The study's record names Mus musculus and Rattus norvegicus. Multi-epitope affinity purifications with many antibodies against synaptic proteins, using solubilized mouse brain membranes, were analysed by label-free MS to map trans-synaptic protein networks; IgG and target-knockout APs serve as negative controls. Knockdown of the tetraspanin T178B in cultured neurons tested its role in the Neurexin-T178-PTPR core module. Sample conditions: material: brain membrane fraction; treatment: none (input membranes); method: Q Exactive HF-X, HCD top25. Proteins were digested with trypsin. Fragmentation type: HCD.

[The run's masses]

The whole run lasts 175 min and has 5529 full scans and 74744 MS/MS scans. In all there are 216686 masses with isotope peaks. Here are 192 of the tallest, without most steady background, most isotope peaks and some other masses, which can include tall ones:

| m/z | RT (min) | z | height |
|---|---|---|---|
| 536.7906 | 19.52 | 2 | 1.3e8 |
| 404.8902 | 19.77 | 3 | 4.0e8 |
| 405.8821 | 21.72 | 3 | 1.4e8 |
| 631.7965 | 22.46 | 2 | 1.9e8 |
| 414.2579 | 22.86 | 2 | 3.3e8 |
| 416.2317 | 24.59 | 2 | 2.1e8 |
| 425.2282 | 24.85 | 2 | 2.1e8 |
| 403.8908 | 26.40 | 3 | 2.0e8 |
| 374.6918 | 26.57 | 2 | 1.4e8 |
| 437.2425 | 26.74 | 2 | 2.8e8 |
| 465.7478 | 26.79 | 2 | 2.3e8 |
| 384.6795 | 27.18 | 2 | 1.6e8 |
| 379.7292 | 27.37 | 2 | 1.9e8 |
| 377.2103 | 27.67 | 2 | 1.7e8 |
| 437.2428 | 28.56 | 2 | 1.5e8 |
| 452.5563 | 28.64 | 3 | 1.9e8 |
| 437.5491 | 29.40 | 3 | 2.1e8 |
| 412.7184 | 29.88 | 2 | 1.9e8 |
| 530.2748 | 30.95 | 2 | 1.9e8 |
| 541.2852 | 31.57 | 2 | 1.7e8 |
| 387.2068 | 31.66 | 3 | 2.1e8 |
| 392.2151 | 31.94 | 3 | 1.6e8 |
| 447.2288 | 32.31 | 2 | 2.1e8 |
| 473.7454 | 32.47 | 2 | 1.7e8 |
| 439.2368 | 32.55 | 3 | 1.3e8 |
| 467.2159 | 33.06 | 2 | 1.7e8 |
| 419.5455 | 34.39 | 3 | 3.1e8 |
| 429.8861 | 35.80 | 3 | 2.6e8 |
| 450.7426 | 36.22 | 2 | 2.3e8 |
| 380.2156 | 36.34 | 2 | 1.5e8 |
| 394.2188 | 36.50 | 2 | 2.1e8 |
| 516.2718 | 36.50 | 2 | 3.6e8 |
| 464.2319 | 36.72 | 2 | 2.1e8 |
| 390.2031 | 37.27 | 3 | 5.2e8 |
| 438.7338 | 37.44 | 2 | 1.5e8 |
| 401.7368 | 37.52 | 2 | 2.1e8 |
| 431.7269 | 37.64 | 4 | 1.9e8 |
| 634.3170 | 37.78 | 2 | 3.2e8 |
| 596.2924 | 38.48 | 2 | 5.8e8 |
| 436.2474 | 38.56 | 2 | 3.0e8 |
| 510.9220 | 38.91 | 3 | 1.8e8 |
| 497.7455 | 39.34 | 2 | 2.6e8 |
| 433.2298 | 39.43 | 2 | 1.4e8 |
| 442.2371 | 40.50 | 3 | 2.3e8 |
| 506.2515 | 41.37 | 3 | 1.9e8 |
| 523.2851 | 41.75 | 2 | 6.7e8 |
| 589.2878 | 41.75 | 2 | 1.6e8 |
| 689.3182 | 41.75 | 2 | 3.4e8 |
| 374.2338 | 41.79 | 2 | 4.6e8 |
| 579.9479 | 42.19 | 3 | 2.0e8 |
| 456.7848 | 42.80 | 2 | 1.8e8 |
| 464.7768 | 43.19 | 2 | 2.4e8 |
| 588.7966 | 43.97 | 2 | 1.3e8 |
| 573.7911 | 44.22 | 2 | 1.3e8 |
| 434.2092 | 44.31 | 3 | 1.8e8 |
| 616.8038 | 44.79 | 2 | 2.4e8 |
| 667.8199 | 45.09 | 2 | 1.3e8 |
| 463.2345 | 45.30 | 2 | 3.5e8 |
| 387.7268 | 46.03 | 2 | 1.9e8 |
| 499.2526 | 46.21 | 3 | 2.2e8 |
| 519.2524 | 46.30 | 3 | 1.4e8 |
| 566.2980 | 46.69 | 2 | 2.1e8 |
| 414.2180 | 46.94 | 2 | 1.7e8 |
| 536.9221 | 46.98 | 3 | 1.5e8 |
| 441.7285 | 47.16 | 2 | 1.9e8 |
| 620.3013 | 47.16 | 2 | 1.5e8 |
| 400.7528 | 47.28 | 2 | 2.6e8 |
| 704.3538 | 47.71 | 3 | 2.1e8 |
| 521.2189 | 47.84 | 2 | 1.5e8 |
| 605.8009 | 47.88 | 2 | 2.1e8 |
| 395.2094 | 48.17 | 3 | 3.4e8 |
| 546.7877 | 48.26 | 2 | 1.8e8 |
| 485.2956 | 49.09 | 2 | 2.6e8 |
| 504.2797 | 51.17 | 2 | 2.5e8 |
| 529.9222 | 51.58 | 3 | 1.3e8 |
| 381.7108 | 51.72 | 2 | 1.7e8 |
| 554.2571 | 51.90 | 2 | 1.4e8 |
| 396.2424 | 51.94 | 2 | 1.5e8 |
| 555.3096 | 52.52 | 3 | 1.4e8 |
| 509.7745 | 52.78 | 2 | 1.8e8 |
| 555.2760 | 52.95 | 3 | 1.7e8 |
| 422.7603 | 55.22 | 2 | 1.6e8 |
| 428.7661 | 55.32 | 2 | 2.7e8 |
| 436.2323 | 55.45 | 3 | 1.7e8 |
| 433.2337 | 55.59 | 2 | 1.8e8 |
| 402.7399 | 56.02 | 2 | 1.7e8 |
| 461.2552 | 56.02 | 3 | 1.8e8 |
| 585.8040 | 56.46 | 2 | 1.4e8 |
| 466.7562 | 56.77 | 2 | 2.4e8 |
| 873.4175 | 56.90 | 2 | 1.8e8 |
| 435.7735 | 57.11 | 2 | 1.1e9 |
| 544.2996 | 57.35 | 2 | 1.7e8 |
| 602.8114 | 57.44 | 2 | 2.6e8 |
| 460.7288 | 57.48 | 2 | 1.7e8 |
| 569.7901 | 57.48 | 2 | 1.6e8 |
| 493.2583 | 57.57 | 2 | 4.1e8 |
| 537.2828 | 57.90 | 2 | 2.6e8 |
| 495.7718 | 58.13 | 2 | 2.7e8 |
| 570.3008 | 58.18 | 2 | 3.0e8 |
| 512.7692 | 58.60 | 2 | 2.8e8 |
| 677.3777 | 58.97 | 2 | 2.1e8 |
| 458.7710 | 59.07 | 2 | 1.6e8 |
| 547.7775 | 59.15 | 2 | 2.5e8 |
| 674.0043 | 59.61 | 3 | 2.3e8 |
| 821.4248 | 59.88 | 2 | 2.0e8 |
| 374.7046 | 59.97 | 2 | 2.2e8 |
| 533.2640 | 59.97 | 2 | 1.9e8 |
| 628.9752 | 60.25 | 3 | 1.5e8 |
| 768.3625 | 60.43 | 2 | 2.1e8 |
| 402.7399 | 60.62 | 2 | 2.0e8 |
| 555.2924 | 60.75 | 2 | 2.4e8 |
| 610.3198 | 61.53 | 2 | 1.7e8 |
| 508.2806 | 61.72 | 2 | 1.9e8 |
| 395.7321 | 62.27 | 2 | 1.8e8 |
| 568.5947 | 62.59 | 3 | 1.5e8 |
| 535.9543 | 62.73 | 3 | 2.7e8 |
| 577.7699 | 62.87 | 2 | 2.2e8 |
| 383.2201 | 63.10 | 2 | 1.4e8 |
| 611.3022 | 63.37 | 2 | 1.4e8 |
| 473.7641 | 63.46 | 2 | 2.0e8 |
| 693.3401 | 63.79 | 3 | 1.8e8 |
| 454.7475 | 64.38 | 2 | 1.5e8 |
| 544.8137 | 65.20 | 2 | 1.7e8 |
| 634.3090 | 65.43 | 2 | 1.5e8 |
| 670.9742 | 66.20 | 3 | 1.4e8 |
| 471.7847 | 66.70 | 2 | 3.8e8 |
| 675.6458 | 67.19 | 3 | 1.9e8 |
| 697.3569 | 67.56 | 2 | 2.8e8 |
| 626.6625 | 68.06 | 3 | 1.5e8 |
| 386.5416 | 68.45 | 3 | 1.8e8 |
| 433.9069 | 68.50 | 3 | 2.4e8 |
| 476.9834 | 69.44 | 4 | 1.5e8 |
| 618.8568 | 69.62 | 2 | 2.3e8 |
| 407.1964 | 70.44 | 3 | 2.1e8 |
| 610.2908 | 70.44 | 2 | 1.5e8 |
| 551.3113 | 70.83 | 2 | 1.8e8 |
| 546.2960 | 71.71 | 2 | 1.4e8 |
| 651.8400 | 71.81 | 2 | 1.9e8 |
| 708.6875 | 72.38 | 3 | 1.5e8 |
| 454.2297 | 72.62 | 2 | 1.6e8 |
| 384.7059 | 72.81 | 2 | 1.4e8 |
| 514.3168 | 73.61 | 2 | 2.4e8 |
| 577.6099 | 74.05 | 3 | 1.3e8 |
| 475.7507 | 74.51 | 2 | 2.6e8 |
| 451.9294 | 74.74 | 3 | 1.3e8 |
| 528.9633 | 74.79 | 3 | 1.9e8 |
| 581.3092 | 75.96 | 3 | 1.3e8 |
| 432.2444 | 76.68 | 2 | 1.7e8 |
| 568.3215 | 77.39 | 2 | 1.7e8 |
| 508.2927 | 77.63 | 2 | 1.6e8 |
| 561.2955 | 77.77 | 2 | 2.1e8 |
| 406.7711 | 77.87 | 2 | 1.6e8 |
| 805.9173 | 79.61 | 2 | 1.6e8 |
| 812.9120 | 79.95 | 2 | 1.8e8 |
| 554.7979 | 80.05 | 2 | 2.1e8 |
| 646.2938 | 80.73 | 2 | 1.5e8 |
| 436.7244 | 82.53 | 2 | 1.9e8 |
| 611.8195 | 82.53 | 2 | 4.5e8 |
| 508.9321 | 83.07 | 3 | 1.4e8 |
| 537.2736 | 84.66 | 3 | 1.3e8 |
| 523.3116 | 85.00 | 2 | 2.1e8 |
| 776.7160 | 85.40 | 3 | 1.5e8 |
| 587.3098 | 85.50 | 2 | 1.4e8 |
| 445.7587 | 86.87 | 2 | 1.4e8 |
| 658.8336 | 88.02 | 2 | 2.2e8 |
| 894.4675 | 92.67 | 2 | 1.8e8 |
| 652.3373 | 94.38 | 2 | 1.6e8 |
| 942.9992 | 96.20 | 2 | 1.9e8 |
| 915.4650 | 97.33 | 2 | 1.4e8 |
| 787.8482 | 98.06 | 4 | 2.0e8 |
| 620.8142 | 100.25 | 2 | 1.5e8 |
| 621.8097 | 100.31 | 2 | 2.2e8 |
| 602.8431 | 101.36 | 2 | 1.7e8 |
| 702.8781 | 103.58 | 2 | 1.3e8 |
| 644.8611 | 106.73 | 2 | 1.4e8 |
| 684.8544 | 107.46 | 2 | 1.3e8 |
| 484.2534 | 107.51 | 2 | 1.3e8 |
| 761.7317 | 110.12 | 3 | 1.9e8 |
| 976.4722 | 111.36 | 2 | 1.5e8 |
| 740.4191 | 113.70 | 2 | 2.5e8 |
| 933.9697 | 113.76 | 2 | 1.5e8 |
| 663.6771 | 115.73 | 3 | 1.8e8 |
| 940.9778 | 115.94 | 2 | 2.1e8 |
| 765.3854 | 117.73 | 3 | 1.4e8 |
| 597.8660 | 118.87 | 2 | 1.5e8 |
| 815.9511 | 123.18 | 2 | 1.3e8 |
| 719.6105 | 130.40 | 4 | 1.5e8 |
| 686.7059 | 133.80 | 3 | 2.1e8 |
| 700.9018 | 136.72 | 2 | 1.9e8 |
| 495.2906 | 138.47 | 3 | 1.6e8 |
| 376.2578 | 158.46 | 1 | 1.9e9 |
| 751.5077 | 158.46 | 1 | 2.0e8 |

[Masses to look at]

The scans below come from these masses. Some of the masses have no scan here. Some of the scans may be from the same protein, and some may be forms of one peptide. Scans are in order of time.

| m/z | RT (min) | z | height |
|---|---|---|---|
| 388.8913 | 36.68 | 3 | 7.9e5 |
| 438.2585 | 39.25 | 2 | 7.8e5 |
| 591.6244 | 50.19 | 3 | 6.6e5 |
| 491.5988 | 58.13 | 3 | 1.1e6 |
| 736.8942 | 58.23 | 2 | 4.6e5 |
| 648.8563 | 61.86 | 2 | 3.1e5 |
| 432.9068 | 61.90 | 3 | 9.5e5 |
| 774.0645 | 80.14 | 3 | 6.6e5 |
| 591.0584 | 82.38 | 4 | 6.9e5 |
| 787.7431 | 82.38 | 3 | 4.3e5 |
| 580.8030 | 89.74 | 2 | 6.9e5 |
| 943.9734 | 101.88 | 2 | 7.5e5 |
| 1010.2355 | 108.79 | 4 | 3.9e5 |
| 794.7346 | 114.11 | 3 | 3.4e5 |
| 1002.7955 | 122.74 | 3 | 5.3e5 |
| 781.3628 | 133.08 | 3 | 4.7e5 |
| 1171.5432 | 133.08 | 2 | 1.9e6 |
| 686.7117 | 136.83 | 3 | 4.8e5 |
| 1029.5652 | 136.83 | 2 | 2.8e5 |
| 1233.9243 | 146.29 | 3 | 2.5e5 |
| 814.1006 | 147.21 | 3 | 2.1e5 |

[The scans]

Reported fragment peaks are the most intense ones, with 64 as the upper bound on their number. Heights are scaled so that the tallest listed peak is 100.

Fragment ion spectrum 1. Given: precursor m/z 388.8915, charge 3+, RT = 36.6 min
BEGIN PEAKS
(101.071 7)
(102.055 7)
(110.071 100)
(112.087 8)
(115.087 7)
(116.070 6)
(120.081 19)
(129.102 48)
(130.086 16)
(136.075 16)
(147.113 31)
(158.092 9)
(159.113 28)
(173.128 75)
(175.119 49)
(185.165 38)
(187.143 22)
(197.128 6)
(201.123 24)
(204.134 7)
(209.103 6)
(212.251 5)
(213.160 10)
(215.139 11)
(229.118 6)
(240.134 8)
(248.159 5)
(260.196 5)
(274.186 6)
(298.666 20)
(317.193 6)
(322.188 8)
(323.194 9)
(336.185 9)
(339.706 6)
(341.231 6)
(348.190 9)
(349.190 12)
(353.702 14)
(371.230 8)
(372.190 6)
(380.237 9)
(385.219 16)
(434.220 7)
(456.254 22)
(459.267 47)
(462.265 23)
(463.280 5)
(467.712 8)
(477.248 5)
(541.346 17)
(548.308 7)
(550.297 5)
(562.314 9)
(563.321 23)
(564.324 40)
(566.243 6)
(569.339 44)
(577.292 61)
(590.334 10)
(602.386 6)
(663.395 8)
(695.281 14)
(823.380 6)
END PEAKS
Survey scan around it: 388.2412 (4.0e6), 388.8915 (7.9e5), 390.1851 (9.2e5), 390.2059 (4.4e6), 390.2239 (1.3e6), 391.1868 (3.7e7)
Best match: RLDALHAAAAR (prob. 99%)
Source protein: NHS like 1 (Nhsl1, A0A140LIZ7)
What each peak is: y1 +R 175.119, y3 +AA 317.193, y5 +AA 459.267, y6++ +H 298.666, b3 +RLD 385.219, b4 +A 456.254, b5 +L 569.339, b6++ +H 353.702, y1-NH3 158.092, a5 541.346, internal ALH 322.188, imm. H 110.071, imm. R-NH3 112.087

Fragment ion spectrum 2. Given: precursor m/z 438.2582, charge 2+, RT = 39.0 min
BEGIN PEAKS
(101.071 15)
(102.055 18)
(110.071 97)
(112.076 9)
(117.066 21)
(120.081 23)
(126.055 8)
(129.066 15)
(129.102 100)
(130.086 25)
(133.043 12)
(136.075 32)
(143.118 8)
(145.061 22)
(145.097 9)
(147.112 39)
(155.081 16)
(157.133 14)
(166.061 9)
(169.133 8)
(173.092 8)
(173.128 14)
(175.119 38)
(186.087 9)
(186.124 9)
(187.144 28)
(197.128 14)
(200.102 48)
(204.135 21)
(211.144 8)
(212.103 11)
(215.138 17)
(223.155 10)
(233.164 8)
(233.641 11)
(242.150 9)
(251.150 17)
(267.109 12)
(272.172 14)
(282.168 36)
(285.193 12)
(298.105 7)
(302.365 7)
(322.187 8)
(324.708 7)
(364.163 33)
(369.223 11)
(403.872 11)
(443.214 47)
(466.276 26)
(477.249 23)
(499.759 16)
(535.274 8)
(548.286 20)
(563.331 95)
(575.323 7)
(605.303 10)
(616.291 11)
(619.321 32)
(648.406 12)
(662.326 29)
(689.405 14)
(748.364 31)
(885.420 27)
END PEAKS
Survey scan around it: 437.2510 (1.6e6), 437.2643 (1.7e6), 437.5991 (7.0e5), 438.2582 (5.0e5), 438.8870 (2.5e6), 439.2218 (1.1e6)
Best match: AGALPPPPR (prob. 99%)
Source protein: Voltage-gated inwardly rectifying potassium channel KCNH2 (Kcnh2, O35219)
What each peak is: y1 +R 175.119, y2 +P 272.172, y3 +P 369.223, y4 +P 466.276, y4++ 233.641, y5 +P 563.331, y5++ 282.168, b2 +AG 129.066, b3 +A 200.102, a2 101.071, internal GAL 242.150

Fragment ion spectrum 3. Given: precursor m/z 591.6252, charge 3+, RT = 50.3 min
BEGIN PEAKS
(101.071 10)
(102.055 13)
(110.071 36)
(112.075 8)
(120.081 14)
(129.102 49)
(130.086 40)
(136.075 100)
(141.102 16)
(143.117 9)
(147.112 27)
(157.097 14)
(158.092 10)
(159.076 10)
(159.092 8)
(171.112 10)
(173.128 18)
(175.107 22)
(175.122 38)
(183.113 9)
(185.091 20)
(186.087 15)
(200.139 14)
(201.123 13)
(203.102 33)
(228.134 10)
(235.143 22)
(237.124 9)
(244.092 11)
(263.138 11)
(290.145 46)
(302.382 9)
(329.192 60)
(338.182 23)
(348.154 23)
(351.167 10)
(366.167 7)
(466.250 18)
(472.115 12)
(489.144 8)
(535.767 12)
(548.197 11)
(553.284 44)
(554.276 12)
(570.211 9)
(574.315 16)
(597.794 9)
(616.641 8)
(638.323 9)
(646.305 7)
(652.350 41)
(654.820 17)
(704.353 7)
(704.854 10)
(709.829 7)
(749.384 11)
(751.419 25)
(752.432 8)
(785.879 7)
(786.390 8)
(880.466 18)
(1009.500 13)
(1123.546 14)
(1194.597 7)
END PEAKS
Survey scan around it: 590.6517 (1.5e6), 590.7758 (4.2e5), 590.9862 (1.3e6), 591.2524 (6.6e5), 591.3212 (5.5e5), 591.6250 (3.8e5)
Best match: TTYVNANEEVVSHPGR (prob. 99%)
Source protein: Voltage-gated inwardly rectifying potassium channel KCNH2 (Kcnh2, O35219)
What each peak is: y1 +R 175.122, y3 +PG 329.192, y4 +H 466.250, y5 +S 553.284, y6 +V 652.350, y7 +V 751.419, y8 +E 880.466, y9 +E 1009.500, y10 +N 1123.546, y11 +A 1194.597, y11++ 597.794, y12++ +N 654.820, y13++ +V 704.353, y14++ +Y 785.879, b2 +TT 203.102, b3 +Y 366.167, y1-NH3 158.092, y12-NH3++ 646.305, b2-H2O 185.091, b3-H2O 348.154, a2 175.107, internal NA 186.087, internal YV-CO 235.143, internal NE 244.092, internal YV 263.138, imm. E 102.055, imm. H 110.071, imm. Y 136.075, y13++ isotope 704.854, y7 isotope 752.432, y14++ isotope 786.390

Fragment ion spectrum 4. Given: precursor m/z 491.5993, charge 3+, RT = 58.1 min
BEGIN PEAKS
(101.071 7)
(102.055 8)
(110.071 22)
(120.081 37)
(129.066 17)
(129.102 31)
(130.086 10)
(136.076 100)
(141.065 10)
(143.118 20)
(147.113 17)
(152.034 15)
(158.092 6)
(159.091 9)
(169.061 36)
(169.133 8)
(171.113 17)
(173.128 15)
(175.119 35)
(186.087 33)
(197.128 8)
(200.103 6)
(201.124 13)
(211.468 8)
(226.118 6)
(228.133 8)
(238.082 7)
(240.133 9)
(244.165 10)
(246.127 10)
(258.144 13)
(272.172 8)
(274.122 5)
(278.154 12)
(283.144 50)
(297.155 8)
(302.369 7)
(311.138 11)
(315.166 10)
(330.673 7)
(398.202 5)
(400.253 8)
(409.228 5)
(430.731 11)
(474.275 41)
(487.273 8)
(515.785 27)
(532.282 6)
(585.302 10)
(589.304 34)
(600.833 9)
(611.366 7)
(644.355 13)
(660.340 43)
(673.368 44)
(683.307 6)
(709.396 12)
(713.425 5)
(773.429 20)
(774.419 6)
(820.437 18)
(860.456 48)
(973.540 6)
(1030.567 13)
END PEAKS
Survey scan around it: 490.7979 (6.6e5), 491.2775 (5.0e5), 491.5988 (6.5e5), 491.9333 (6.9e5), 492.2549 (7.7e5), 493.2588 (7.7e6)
Best match: GQSGLGLSLAGNKDR (prob. 99%)
Source protein: Multiple PDZ domain protein (Mpdz, Q8VBX6)
What each peak is: y1 +R 175.119, y4 +NKD 532.282, y5 +G 589.304, y6 +A 660.340, y6++ 330.673, y7 +L 773.429, y8 +S 860.456, y8++ 430.731, y9 +L 973.540, y9++ 487.273, y10 +G 1030.567, y10++ 515.785, y12++ +GL 600.833, y13++ +S 644.355, b2 +GQ 186.087, b2-NH3 169.061, a2 158.092, internal GLG 228.133, internal SGL-H2O 240.133, internal SGL 258.144, internal SGLG 315.166, imm. Q 101.071, y7 isotope 774.419

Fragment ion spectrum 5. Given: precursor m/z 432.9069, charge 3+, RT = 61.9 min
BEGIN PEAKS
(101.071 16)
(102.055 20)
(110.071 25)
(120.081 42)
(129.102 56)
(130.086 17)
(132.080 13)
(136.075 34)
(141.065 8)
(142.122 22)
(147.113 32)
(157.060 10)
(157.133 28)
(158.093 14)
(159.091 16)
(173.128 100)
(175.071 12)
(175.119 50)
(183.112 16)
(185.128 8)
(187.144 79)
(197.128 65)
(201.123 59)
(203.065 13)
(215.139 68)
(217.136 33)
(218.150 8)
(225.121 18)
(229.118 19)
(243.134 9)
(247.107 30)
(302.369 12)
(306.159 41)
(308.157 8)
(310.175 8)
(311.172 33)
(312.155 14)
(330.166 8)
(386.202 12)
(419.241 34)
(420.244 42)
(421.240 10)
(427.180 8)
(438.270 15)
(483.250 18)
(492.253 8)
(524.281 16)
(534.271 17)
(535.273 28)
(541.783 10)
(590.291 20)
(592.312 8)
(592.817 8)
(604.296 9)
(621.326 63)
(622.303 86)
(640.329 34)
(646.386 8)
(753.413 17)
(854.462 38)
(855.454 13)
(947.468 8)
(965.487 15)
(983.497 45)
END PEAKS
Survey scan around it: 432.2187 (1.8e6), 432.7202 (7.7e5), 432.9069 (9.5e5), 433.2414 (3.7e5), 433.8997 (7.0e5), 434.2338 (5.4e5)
Best match: ITVETLSDKYK (prob. 99%)
Source protein: Leucine-rich repeat neuronal protein 1 (Lrrn1, Q61809)
What each peak is: y1 +K 147.113, y2 +Y 310.175, y3 +K 438.270, y5 +SD 640.329, y6 +L 753.413, y7 +T 854.462, y8 +E 983.497, y8++ 492.253, y10++ +TV 592.312, b2 +IT 215.139, y1-H2O 129.102, y1-NH3 130.086, y3-NH3 421.240, y5-NH3++ 312.155, y8-H2O 965.487, y8-H2O++ 483.250, b2-H2O 197.128, a2 187.144, internal TVE 330.166, imm. E 102.055, imm. Y 136.075, y10++ isotope 592.817, y7 isotope 855.454

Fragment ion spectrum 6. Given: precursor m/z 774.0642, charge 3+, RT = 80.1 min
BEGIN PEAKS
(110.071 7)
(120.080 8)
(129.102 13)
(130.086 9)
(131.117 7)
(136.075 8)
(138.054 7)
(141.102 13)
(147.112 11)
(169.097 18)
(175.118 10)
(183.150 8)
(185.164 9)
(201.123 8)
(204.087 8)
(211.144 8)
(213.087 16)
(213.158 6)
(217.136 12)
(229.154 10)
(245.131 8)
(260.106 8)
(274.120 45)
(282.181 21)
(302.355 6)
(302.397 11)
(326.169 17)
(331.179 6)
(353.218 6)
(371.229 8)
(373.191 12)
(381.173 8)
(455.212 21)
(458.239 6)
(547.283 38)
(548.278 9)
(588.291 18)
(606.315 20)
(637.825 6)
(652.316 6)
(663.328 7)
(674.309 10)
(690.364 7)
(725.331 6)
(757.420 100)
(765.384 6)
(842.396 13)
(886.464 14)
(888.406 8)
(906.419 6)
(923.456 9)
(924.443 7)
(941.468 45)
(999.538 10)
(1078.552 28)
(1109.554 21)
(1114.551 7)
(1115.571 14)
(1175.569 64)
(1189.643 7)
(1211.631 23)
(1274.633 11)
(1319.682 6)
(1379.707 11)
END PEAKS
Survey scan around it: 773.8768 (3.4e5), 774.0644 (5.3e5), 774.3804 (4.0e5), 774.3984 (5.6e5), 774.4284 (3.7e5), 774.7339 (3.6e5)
Best match: KDNSQTPAVPAPDLEPIPSTSR (prob. 90%)
Source protein: Multiple PDZ domain protein (Mpdz, Q8VBX6)
What each peak is: y1 +R 175.118, y5 547.283, y7 +PI 757.420, y8 +E 886.464, y9 +L 999.538, y11 +PD 1211.631, y11++ 606.315, y13 +PA 1379.707, y13++ 690.364, b6 674.309, b8 +PA 842.396, b9 +V 941.468, b11 +PA 1109.554, b9-H2O 923.456, b9-NH3 924.443, b13-H2O++ 652.316, internal PDL 326.169, internal PAPD 381.173, internal PDLE 455.212, y5 isotope 548.278

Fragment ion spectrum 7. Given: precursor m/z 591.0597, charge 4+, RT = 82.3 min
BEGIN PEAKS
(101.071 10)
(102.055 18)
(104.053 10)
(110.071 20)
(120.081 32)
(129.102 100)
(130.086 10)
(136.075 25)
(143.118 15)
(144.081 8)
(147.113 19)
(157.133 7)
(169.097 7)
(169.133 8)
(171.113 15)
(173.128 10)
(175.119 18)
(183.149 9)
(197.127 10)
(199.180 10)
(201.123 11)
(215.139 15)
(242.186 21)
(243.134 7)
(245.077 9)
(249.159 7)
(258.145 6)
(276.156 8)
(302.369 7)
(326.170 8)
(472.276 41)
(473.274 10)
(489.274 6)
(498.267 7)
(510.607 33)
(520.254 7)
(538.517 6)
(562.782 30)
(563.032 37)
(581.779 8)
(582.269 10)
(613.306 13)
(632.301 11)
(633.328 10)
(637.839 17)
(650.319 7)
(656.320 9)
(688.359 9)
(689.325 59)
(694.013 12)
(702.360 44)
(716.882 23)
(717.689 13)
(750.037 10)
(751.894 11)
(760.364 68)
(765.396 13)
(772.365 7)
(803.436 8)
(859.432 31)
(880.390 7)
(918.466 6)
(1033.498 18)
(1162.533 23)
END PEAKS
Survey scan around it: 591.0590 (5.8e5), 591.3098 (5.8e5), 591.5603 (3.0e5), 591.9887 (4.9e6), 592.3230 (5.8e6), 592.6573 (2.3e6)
Best match: LKPGDHILAVDDEVVAGC(cam)PVEK (prob. 99%)
Source protein: Multiple PDZ domain protein (Mpdz, Q8VBX6)
What each peak is: y1 +K 147.113, y2 +E 276.156, y4 +PV 472.276, y5 +C(cam) 632.301, y6 +G 689.325, y7 +A 760.364, y8 +V 859.432, y21+++ 750.037, y21++++ 562.782, b2 +LK 242.186, b9++ 473.274, b12++ +VDD 637.839, b13++ +E 702.360, b14++ +V 751.894, y1-H2O 129.102, y1-NH3 130.086, y2-H2O 258.145, internal PVE 326.170, internal PGDHI 520.254, internal PGDHIL 633.328, imm. E 102.055, imm. H 110.071, y21++++ isotope 563.032

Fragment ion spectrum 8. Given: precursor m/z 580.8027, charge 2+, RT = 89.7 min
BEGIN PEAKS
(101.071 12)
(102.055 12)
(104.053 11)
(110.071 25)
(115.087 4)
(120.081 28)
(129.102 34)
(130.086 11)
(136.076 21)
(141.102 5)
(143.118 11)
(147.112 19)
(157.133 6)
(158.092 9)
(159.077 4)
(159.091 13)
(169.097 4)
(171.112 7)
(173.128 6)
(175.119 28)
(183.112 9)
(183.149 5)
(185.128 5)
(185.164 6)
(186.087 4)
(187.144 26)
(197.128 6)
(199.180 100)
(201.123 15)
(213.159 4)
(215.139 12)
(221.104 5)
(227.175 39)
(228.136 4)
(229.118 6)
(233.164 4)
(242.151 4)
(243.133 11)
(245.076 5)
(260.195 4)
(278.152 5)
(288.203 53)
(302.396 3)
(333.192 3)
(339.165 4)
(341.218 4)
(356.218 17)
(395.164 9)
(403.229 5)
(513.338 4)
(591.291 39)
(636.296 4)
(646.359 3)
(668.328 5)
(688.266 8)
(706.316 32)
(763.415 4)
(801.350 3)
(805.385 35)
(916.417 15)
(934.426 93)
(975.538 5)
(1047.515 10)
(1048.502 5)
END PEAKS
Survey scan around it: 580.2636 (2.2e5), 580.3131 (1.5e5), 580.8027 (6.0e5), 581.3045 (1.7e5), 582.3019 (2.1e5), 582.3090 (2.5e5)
Best match: IIEVDGMDLR (prob. 99%)
Source protein: Multiple PDZ domain protein (Mpdz, Q8VBX6)
What each peak is: y1 +R 175.119, y2 +L 288.203, y3 +D 403.229, y5 +GM 591.291, y6 +D 706.316, y7 +V 805.385, y8 +E 934.426, y9 +I 1047.515, b2 +II 227.175, b3 +E 356.218, y1-NH3 158.092, y8-H2O 916.417, a2 199.180, internal EV-CO 201.123, internal IE-CO 215.139, internal EV 229.118, internal IE 243.133, imm. E 102.055, imm. M 104.053, y9 isotope 1048.502

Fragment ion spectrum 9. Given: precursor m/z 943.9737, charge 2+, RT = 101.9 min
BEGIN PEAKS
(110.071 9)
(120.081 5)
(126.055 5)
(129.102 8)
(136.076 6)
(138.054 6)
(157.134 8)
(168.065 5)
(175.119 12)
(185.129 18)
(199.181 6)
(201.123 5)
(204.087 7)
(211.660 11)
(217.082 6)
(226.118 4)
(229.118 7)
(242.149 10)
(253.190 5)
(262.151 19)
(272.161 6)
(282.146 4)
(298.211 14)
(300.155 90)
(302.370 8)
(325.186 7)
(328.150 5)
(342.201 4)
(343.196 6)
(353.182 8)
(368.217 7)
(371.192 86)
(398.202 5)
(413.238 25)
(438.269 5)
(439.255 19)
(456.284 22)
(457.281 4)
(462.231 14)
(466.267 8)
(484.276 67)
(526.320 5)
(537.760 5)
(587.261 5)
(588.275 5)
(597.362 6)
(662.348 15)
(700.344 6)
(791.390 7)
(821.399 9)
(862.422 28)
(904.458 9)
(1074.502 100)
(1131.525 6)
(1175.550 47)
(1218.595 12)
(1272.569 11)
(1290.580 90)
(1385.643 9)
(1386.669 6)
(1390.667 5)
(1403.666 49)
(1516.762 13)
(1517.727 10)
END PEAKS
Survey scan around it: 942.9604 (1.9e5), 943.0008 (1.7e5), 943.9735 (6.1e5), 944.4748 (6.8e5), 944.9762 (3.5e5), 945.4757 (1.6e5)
Best match: ADLALIDTPDAESIAESR (prob. 99%)
Source protein: Multiple PDZ domain protein (Mpdz, Q8VBX6)
What each peak is: y1 +R 175.119, y2 +S 262.151, y4 +AE 462.231, y6 +SI 662.348, y7 +E 791.390, y8 +A 862.422, y10 +PD 1074.502, y10++ 537.760, y11 +T 1175.550, y11++ 588.275, y12 +D 1290.580, y13 +I 1403.666, y14 +L 1516.762, b3 +ADL 300.155, b4 +A 371.192, b5 +L 484.276, b6 +I 597.362, y12-H2O 1272.569, y13-H2O 1385.643, b3-H2O 282.146, b4-H2O 353.182, b5-H2O 466.267, a3 272.161, a4 343.196, a5 456.284, internal LA-CO 157.134, internal LA 185.129, internal SI 201.123, internal DT 217.082, internal DL 229.118, internal LAL 298.211, internal LID 342.201, internal DLAL 413.238, a5 isotope 457.281, y13-H2O isotope 1386.669

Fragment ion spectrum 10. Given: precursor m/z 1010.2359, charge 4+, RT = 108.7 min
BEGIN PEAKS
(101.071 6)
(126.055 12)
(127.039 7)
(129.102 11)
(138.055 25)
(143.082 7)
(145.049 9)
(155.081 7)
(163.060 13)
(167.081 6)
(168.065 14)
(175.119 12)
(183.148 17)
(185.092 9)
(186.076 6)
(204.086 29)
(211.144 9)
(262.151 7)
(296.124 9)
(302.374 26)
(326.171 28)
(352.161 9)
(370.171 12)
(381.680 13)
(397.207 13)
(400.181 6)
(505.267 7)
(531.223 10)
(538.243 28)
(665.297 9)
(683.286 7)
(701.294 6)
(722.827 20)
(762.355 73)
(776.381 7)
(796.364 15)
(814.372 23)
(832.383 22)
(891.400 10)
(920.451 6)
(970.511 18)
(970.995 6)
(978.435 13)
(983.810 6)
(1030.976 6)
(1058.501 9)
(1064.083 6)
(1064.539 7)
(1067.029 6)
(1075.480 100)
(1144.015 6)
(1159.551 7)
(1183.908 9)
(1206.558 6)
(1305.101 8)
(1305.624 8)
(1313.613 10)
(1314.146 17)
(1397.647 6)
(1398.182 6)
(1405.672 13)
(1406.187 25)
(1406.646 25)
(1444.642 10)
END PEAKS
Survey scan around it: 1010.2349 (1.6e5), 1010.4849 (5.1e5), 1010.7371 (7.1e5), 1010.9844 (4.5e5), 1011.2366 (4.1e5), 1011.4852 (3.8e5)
Best match: AAEQMSTLPIDAPSPLENLEQKETPGSQPSEPC(cam)SGVSR (prob. 90%)
Source protein: Microtubule-associated protein 4 (Map4, P27546)
What each peak is: y1 +R 175.119, y2 +S 262.151, y5 +SGV 505.267, y6 +C(cam) 665.297, y7 +P 762.355, y7++ 381.680, y8 +E 891.400, y9 +S 978.435, y10 +P 1075.480, y10++ 538.243, y14 1444.642, y14++ 722.827, y21++ 1144.015, y24++ +PLE 1313.613, y26++ +PS 1405.672, b2 +AA 143.082, b4 +EQ 400.181, b5 +M 531.223, b8 +STL 832.383, y24-NH3++ 1305.101, b7-H2O 701.294, b8-H2O 814.372, internal PG 155.081, internal PS-H2O 167.081, internal LP-CO 183.148, internal PS 185.092, internal LP 211.144, internal PID 326.171, internal PGSQ 370.171, internal PIDA 397.207, imm. Q 101.071, y24-NH3++ isotope 1305.624, y26++ isotope 1406.187

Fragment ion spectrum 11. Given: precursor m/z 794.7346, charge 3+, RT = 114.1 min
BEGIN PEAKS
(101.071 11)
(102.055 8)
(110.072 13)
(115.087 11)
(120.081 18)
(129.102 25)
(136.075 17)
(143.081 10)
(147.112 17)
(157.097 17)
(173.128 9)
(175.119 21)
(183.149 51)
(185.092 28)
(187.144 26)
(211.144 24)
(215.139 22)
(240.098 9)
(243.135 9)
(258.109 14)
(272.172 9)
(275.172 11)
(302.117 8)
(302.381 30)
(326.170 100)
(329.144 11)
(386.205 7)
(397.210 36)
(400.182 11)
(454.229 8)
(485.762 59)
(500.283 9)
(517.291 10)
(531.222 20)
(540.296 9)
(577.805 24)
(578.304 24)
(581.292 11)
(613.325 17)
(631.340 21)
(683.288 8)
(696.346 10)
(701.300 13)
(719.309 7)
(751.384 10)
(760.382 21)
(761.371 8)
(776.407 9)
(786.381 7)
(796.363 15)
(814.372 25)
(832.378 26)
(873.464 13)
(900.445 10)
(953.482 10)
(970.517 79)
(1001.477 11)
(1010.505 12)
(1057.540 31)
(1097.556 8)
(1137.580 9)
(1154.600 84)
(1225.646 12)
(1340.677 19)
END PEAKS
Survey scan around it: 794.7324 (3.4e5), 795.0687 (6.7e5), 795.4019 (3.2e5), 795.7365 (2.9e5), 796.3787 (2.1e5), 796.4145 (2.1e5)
Relative to scan 10, the neutral mass is about 1655.73 Da lighter. Shared peaks include that scan's b2, b4, b5 and b8. Moved by the same mass, divided by the ion's charge: scan 10's y26++ to 577.805 (y10++ here).
Best match: AAEQMSTLPIDAPSPLENLEQK (prob. 99%)
Source protein: Microtubule-associated protein 4 (Map4, P27546)
What each peak is: y1 +K 147.112, y2 +Q 275.172, y4 +LE 517.291, y5 +N 631.340, y6 +E 760.382, y7 +L 873.464, y8 +P 970.517, y8++ 485.762, y9 +S 1057.540, y10 +P 1154.600, y10++ 577.805, y11 +A 1225.646, y11++ 613.325, y12 +D 1340.677, b2 +AA 143.081, b4 +EQ 400.182, b5 +M 531.222, b7 +ST 719.309, b8 +L 832.378, y1-H2O 129.102, y3-H2O 386.205, y8-NH3 953.482, y10-NH3 1137.580, b8-H2O 814.372, a2 115.087, internal PS-CO 157.097, internal LP-CO 183.149, internal PS 185.092, internal TL-CO 187.144, internal LP 211.144, internal TL 215.139, internal EQ-H2O 240.098, internal LE 243.135, internal EQ 258.109, internal PID 326.170, internal AEQ 329.144, internal PIDA 397.210, internal PLEN 454.229, internal PIDAPS 581.292, internal PLENLE 696.346, imm. Q 101.071, imm. E 102.055, y10++ isotope 578.304

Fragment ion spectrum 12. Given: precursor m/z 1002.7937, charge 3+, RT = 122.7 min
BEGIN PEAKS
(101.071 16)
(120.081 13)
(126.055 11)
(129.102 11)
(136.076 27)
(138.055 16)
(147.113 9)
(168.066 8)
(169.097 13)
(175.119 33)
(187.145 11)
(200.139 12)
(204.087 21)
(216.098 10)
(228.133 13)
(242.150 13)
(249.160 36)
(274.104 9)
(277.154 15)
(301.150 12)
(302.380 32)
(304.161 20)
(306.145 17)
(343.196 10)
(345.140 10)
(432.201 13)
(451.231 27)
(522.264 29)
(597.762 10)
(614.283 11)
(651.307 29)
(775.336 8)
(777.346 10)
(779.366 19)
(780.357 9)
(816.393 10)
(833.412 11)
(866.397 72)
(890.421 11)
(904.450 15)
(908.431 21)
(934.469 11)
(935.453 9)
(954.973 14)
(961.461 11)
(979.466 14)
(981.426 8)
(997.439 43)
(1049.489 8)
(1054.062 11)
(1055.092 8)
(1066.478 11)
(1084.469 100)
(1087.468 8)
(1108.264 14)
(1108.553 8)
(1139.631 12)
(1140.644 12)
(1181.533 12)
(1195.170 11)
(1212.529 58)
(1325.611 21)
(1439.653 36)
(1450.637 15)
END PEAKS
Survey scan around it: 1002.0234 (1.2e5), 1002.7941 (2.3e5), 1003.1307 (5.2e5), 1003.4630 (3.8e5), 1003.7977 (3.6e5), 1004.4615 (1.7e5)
Best match: YLTDQSSLASDAESVNLQSMSQEAFER (prob. 99%)
Source protein: Multiple PDZ domain protein (Mpdz, Q8VBX6)
What each peak is: y1 +R 175.119, y2 +E 304.161, y3 +F 451.231, y4 +A 522.264, y5 +E 651.307, y6 +Q 779.366, y7 +S 866.397, y8 +M 997.439, y9 +S 1084.469, y10 +Q 1212.529, y11 +L 1325.611, y12 +N 1439.653, b2 +YL 277.154, b8 908.431, b9 +A 979.466, b11 +SD 1181.533, y10-H2O++ 597.762, b7-H2O 777.346, b8-H2O 890.421, b9-H2O 961.461, b14-H2O 1450.637, a2 249.160, internal NL-CO 200.139, internal QS 216.098, internal NL 228.133, internal LQ 242.150, internal ASD 274.104, internal SVN 301.150, internal TDQ 345.140, imm. Q 101.071, imm. F 120.081, imm. Y 136.076, y6 isotope 780.357

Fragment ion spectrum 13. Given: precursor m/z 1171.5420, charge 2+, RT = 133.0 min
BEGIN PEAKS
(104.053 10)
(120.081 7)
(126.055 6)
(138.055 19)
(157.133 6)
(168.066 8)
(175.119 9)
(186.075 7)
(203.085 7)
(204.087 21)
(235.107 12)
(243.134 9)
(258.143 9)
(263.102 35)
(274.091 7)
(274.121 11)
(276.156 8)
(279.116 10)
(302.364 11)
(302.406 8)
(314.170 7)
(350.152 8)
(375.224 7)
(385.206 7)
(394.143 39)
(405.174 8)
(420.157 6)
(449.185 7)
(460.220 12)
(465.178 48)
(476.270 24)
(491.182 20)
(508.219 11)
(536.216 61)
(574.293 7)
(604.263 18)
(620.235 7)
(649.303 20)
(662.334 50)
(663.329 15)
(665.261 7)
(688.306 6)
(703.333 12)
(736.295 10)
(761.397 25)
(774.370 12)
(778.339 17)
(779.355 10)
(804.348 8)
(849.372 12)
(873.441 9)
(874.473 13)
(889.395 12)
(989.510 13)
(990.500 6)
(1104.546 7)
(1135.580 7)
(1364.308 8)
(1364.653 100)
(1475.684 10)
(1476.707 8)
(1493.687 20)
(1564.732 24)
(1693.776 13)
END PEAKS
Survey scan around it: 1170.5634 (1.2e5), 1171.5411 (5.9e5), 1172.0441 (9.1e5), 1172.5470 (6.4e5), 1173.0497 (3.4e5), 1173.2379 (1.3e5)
Best match: DFMAALEAEPYDDIVGETVEK (prob. 99%)
Source protein: Microtubule-associated protein 4 (Map4, P27546)
What each peak is: y2 +EK 276.156, y3 +V 375.224, y4 +T 476.270, y6 +GE 662.334, y7 +V 761.397, y8 +I 874.473, y9 +D 989.510, y10 +D 1104.546, y12 +PY 1364.653, y13 +E 1493.687, y14 +A 1564.732, y15 +E 1693.776, b2 +DF 263.102, b3 +M 394.143, b4 +A 465.178, b5 +A 536.216, b6 +L 649.303, b7 +E 778.339, b8 +A 849.372, y2-H2O 258.143, y13-H2O 1475.684, a2 235.107, a5 508.219, internal MA 203.085, internal LE 243.134, internal MAA 274.121, internal FM 279.116, internal ALE 314.170, internal FMA 350.152, internal AALE 385.206, internal PYDD 491.182, internal PYDDI 604.263, internal PYDDIV 703.333, imm. M 104.053, imm. F 120.081, y6 isotope 663.329, b7 isotope 779.355, y9 isotope 990.500, y13-H2O isotope 1476.707

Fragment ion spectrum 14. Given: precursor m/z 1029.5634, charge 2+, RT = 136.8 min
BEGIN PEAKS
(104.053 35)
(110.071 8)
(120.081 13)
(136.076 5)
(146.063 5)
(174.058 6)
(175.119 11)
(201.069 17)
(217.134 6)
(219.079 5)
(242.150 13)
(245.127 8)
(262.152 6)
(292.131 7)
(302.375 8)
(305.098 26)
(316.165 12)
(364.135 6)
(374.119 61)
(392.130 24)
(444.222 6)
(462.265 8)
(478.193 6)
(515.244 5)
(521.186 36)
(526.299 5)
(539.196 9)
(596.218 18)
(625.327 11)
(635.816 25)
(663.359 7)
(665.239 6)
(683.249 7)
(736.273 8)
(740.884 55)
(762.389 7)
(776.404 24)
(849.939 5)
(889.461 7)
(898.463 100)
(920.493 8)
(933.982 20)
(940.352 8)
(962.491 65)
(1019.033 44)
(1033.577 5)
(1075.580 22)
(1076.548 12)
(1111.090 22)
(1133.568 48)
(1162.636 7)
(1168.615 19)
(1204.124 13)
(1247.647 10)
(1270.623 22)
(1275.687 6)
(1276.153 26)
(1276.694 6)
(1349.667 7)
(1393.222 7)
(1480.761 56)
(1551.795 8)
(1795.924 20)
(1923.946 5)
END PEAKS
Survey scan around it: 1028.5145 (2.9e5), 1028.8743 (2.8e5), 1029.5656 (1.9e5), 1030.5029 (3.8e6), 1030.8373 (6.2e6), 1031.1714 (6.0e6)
Best match: LQIADELLEINGQILYGR (prob. 90%); alternatively LVWANRHRELEAALHSR (prob. 5%)
Another sequence also explains some of the peaks.
Source protein: Multiple PDZ domain protein (Mpdz, Q8VBX6)
What each peak is, taking the likeliest candidate: y1 +R 175.119, y8 920.493, y9 +I 1033.577, b2 +LQ 242.150, imm. Y 136.076

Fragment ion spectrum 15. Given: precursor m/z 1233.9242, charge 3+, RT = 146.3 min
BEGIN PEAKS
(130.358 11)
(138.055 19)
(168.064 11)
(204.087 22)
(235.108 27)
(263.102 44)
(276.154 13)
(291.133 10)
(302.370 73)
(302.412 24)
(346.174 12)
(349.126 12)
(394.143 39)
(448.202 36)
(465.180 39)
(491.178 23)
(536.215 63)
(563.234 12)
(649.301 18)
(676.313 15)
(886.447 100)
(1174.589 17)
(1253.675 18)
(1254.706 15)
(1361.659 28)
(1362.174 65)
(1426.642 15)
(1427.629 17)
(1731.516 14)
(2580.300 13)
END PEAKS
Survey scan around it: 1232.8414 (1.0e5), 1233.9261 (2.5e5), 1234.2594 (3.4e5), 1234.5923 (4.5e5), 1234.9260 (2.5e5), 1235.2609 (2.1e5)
Relative to scan 13, this peptide measures about 1357.68 Da heavier. Recurring here: that scan's b2, b3, b4, b5, b6 and y2.
Best match: DFMAALEAEPYDDIVGETVEKTEFIPLLDGDEK (prob. 90%)
Source protein: Microtubule-associated protein 4 (Map4, P27546)
What each peak is: y2 +EK 276.154, y4 +GD 448.202, y5 +D 563.234, y6 +L 676.313, y8 +PL 886.447, y24++ 1361.659, b2 +DF 263.102, b3 +M 394.143, b4 +A 465.180, b5 +A 536.215, b6 +L 649.301, a2 235.108, internal PYDD 491.178, y24++ isotope 1362.174

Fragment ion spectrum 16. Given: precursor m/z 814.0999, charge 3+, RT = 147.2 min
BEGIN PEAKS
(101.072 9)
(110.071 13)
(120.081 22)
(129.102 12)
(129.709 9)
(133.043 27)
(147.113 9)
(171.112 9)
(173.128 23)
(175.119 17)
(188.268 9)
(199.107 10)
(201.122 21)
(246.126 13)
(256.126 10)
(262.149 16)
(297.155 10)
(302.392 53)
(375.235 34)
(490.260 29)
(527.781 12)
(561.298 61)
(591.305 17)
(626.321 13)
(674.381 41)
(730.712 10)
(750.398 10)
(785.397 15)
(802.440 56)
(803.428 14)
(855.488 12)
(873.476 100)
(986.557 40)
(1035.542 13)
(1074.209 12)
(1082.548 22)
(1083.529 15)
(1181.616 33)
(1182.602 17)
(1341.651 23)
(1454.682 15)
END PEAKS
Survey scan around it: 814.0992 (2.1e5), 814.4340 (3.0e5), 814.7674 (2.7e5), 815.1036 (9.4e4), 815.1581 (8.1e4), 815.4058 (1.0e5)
Best match: SLEQVSSHTLVC(cam)LLAQLADLSR (prob. 99%)
Source protein: NHS like 1 (Nhsl1, A0A140LIZ7)
What each peak is: y1 +R 175.119, y2 +S 262.149, y3 +L 375.235, y4 +D 490.260, y5 +A 561.298, y6 +L 674.381, y7 +Q 802.440, y8 +A 873.476, y9 +L 986.557, b2 +SL 201.122, b10 1082.548, b11 +V 1181.616, b11++ 591.305, b12 +C(cam) 1341.651, b6-H2O 626.321, a2 173.128, imm. Q 101.072, imm. H 110.071, imm. C(cam) 133.043, b11 isotope 1182.602

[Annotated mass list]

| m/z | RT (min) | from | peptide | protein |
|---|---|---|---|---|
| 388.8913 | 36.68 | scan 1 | RLDALHAAAAR | Nhsl1 |
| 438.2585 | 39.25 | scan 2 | AGALPPPPR | Kcnh2 |
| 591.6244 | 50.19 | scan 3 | TTYVNANEEVVSHPGR | Kcnh2 |
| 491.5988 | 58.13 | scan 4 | GQSGLGLSLAGNKDR | Mpdz |
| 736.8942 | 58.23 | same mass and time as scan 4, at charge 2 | GQSGLGLSLAGNKDR | Mpdz |
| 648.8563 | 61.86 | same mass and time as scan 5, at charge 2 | ITVETLSDKYK | Lrrn1 |
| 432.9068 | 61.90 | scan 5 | ITVETLSDKYK | Lrrn1 |
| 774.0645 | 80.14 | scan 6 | KDNSQTPAVPAPDLEPIPSTSR | Mpdz |
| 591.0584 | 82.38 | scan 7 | LKPGDHILAVDDEVVAGC(cam)PVEK | Mpdz |
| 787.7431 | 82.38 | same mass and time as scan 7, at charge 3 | LKPGDHILAVDDEVVAGC(cam)PVEK | Mpdz |
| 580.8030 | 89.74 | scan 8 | IIEVDGMDLR | Mpdz |
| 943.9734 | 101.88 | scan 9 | ADLALIDTPDAESIAESR | Mpdz |
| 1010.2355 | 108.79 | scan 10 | AAEQMSTLPIDAPSPLENLEQKETPGSQPSEPC(cam)SGVSR | Map4 |
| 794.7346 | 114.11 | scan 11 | AAEQMSTLPIDAPSPLENLEQK | Map4 |
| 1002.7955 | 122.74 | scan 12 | YLTDQSSLASDAESVNLQSMSQEAFER | Mpdz |
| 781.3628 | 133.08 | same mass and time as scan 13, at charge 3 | DFMAALEAEPYDDIVGETVEK | Map4 |
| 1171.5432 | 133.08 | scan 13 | DFMAALEAEPYDDIVGETVEK | Map4 |
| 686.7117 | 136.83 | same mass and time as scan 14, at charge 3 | LQIADELLEINGQILYGR | Mpdz |
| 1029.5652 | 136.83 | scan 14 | LQIADELLEINGQILYGR | Mpdz |
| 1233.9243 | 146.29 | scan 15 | DFMAALEAEPYDDIVGETVEKTEFIPLLDGDEK | Map4 |
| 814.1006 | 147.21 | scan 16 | SLEQVSSHTLVC(cam)LLAQLADLSR | Nhsl1 |

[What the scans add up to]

- Scans 1 and 16: 2 peptides of NHS like 1 (Nhsl1, A0A140LIZ7). These scans cover residues 32-53 and 79-89 of its 1617 residues.
- Scans 2 and 3: 2 peptides of Voltage-gated inwardly rectifying potassium channel KCNH2 (Kcnh2, O35219). These scans cover residues 295-303 and 475-490 of its 1162 residues.
- Scans 4, 6, 7, 8, 9, 12 and 14: 7 peptides of Multiple PDZ domain protein (Mpdz, Q8VBX6). These scans cover residues 816-833, 969-995, 1196-1205, 1344-1358, 1380-1397, 1511-1532 and 1570-1591 of its 2055 residues.
- Scans 10, 11, 13 and 15: 4 peptides of Microtubule-associated protein 4 (Map4, P27546). These scans cover residues 24-56 and 604-641 of its 1125 residues.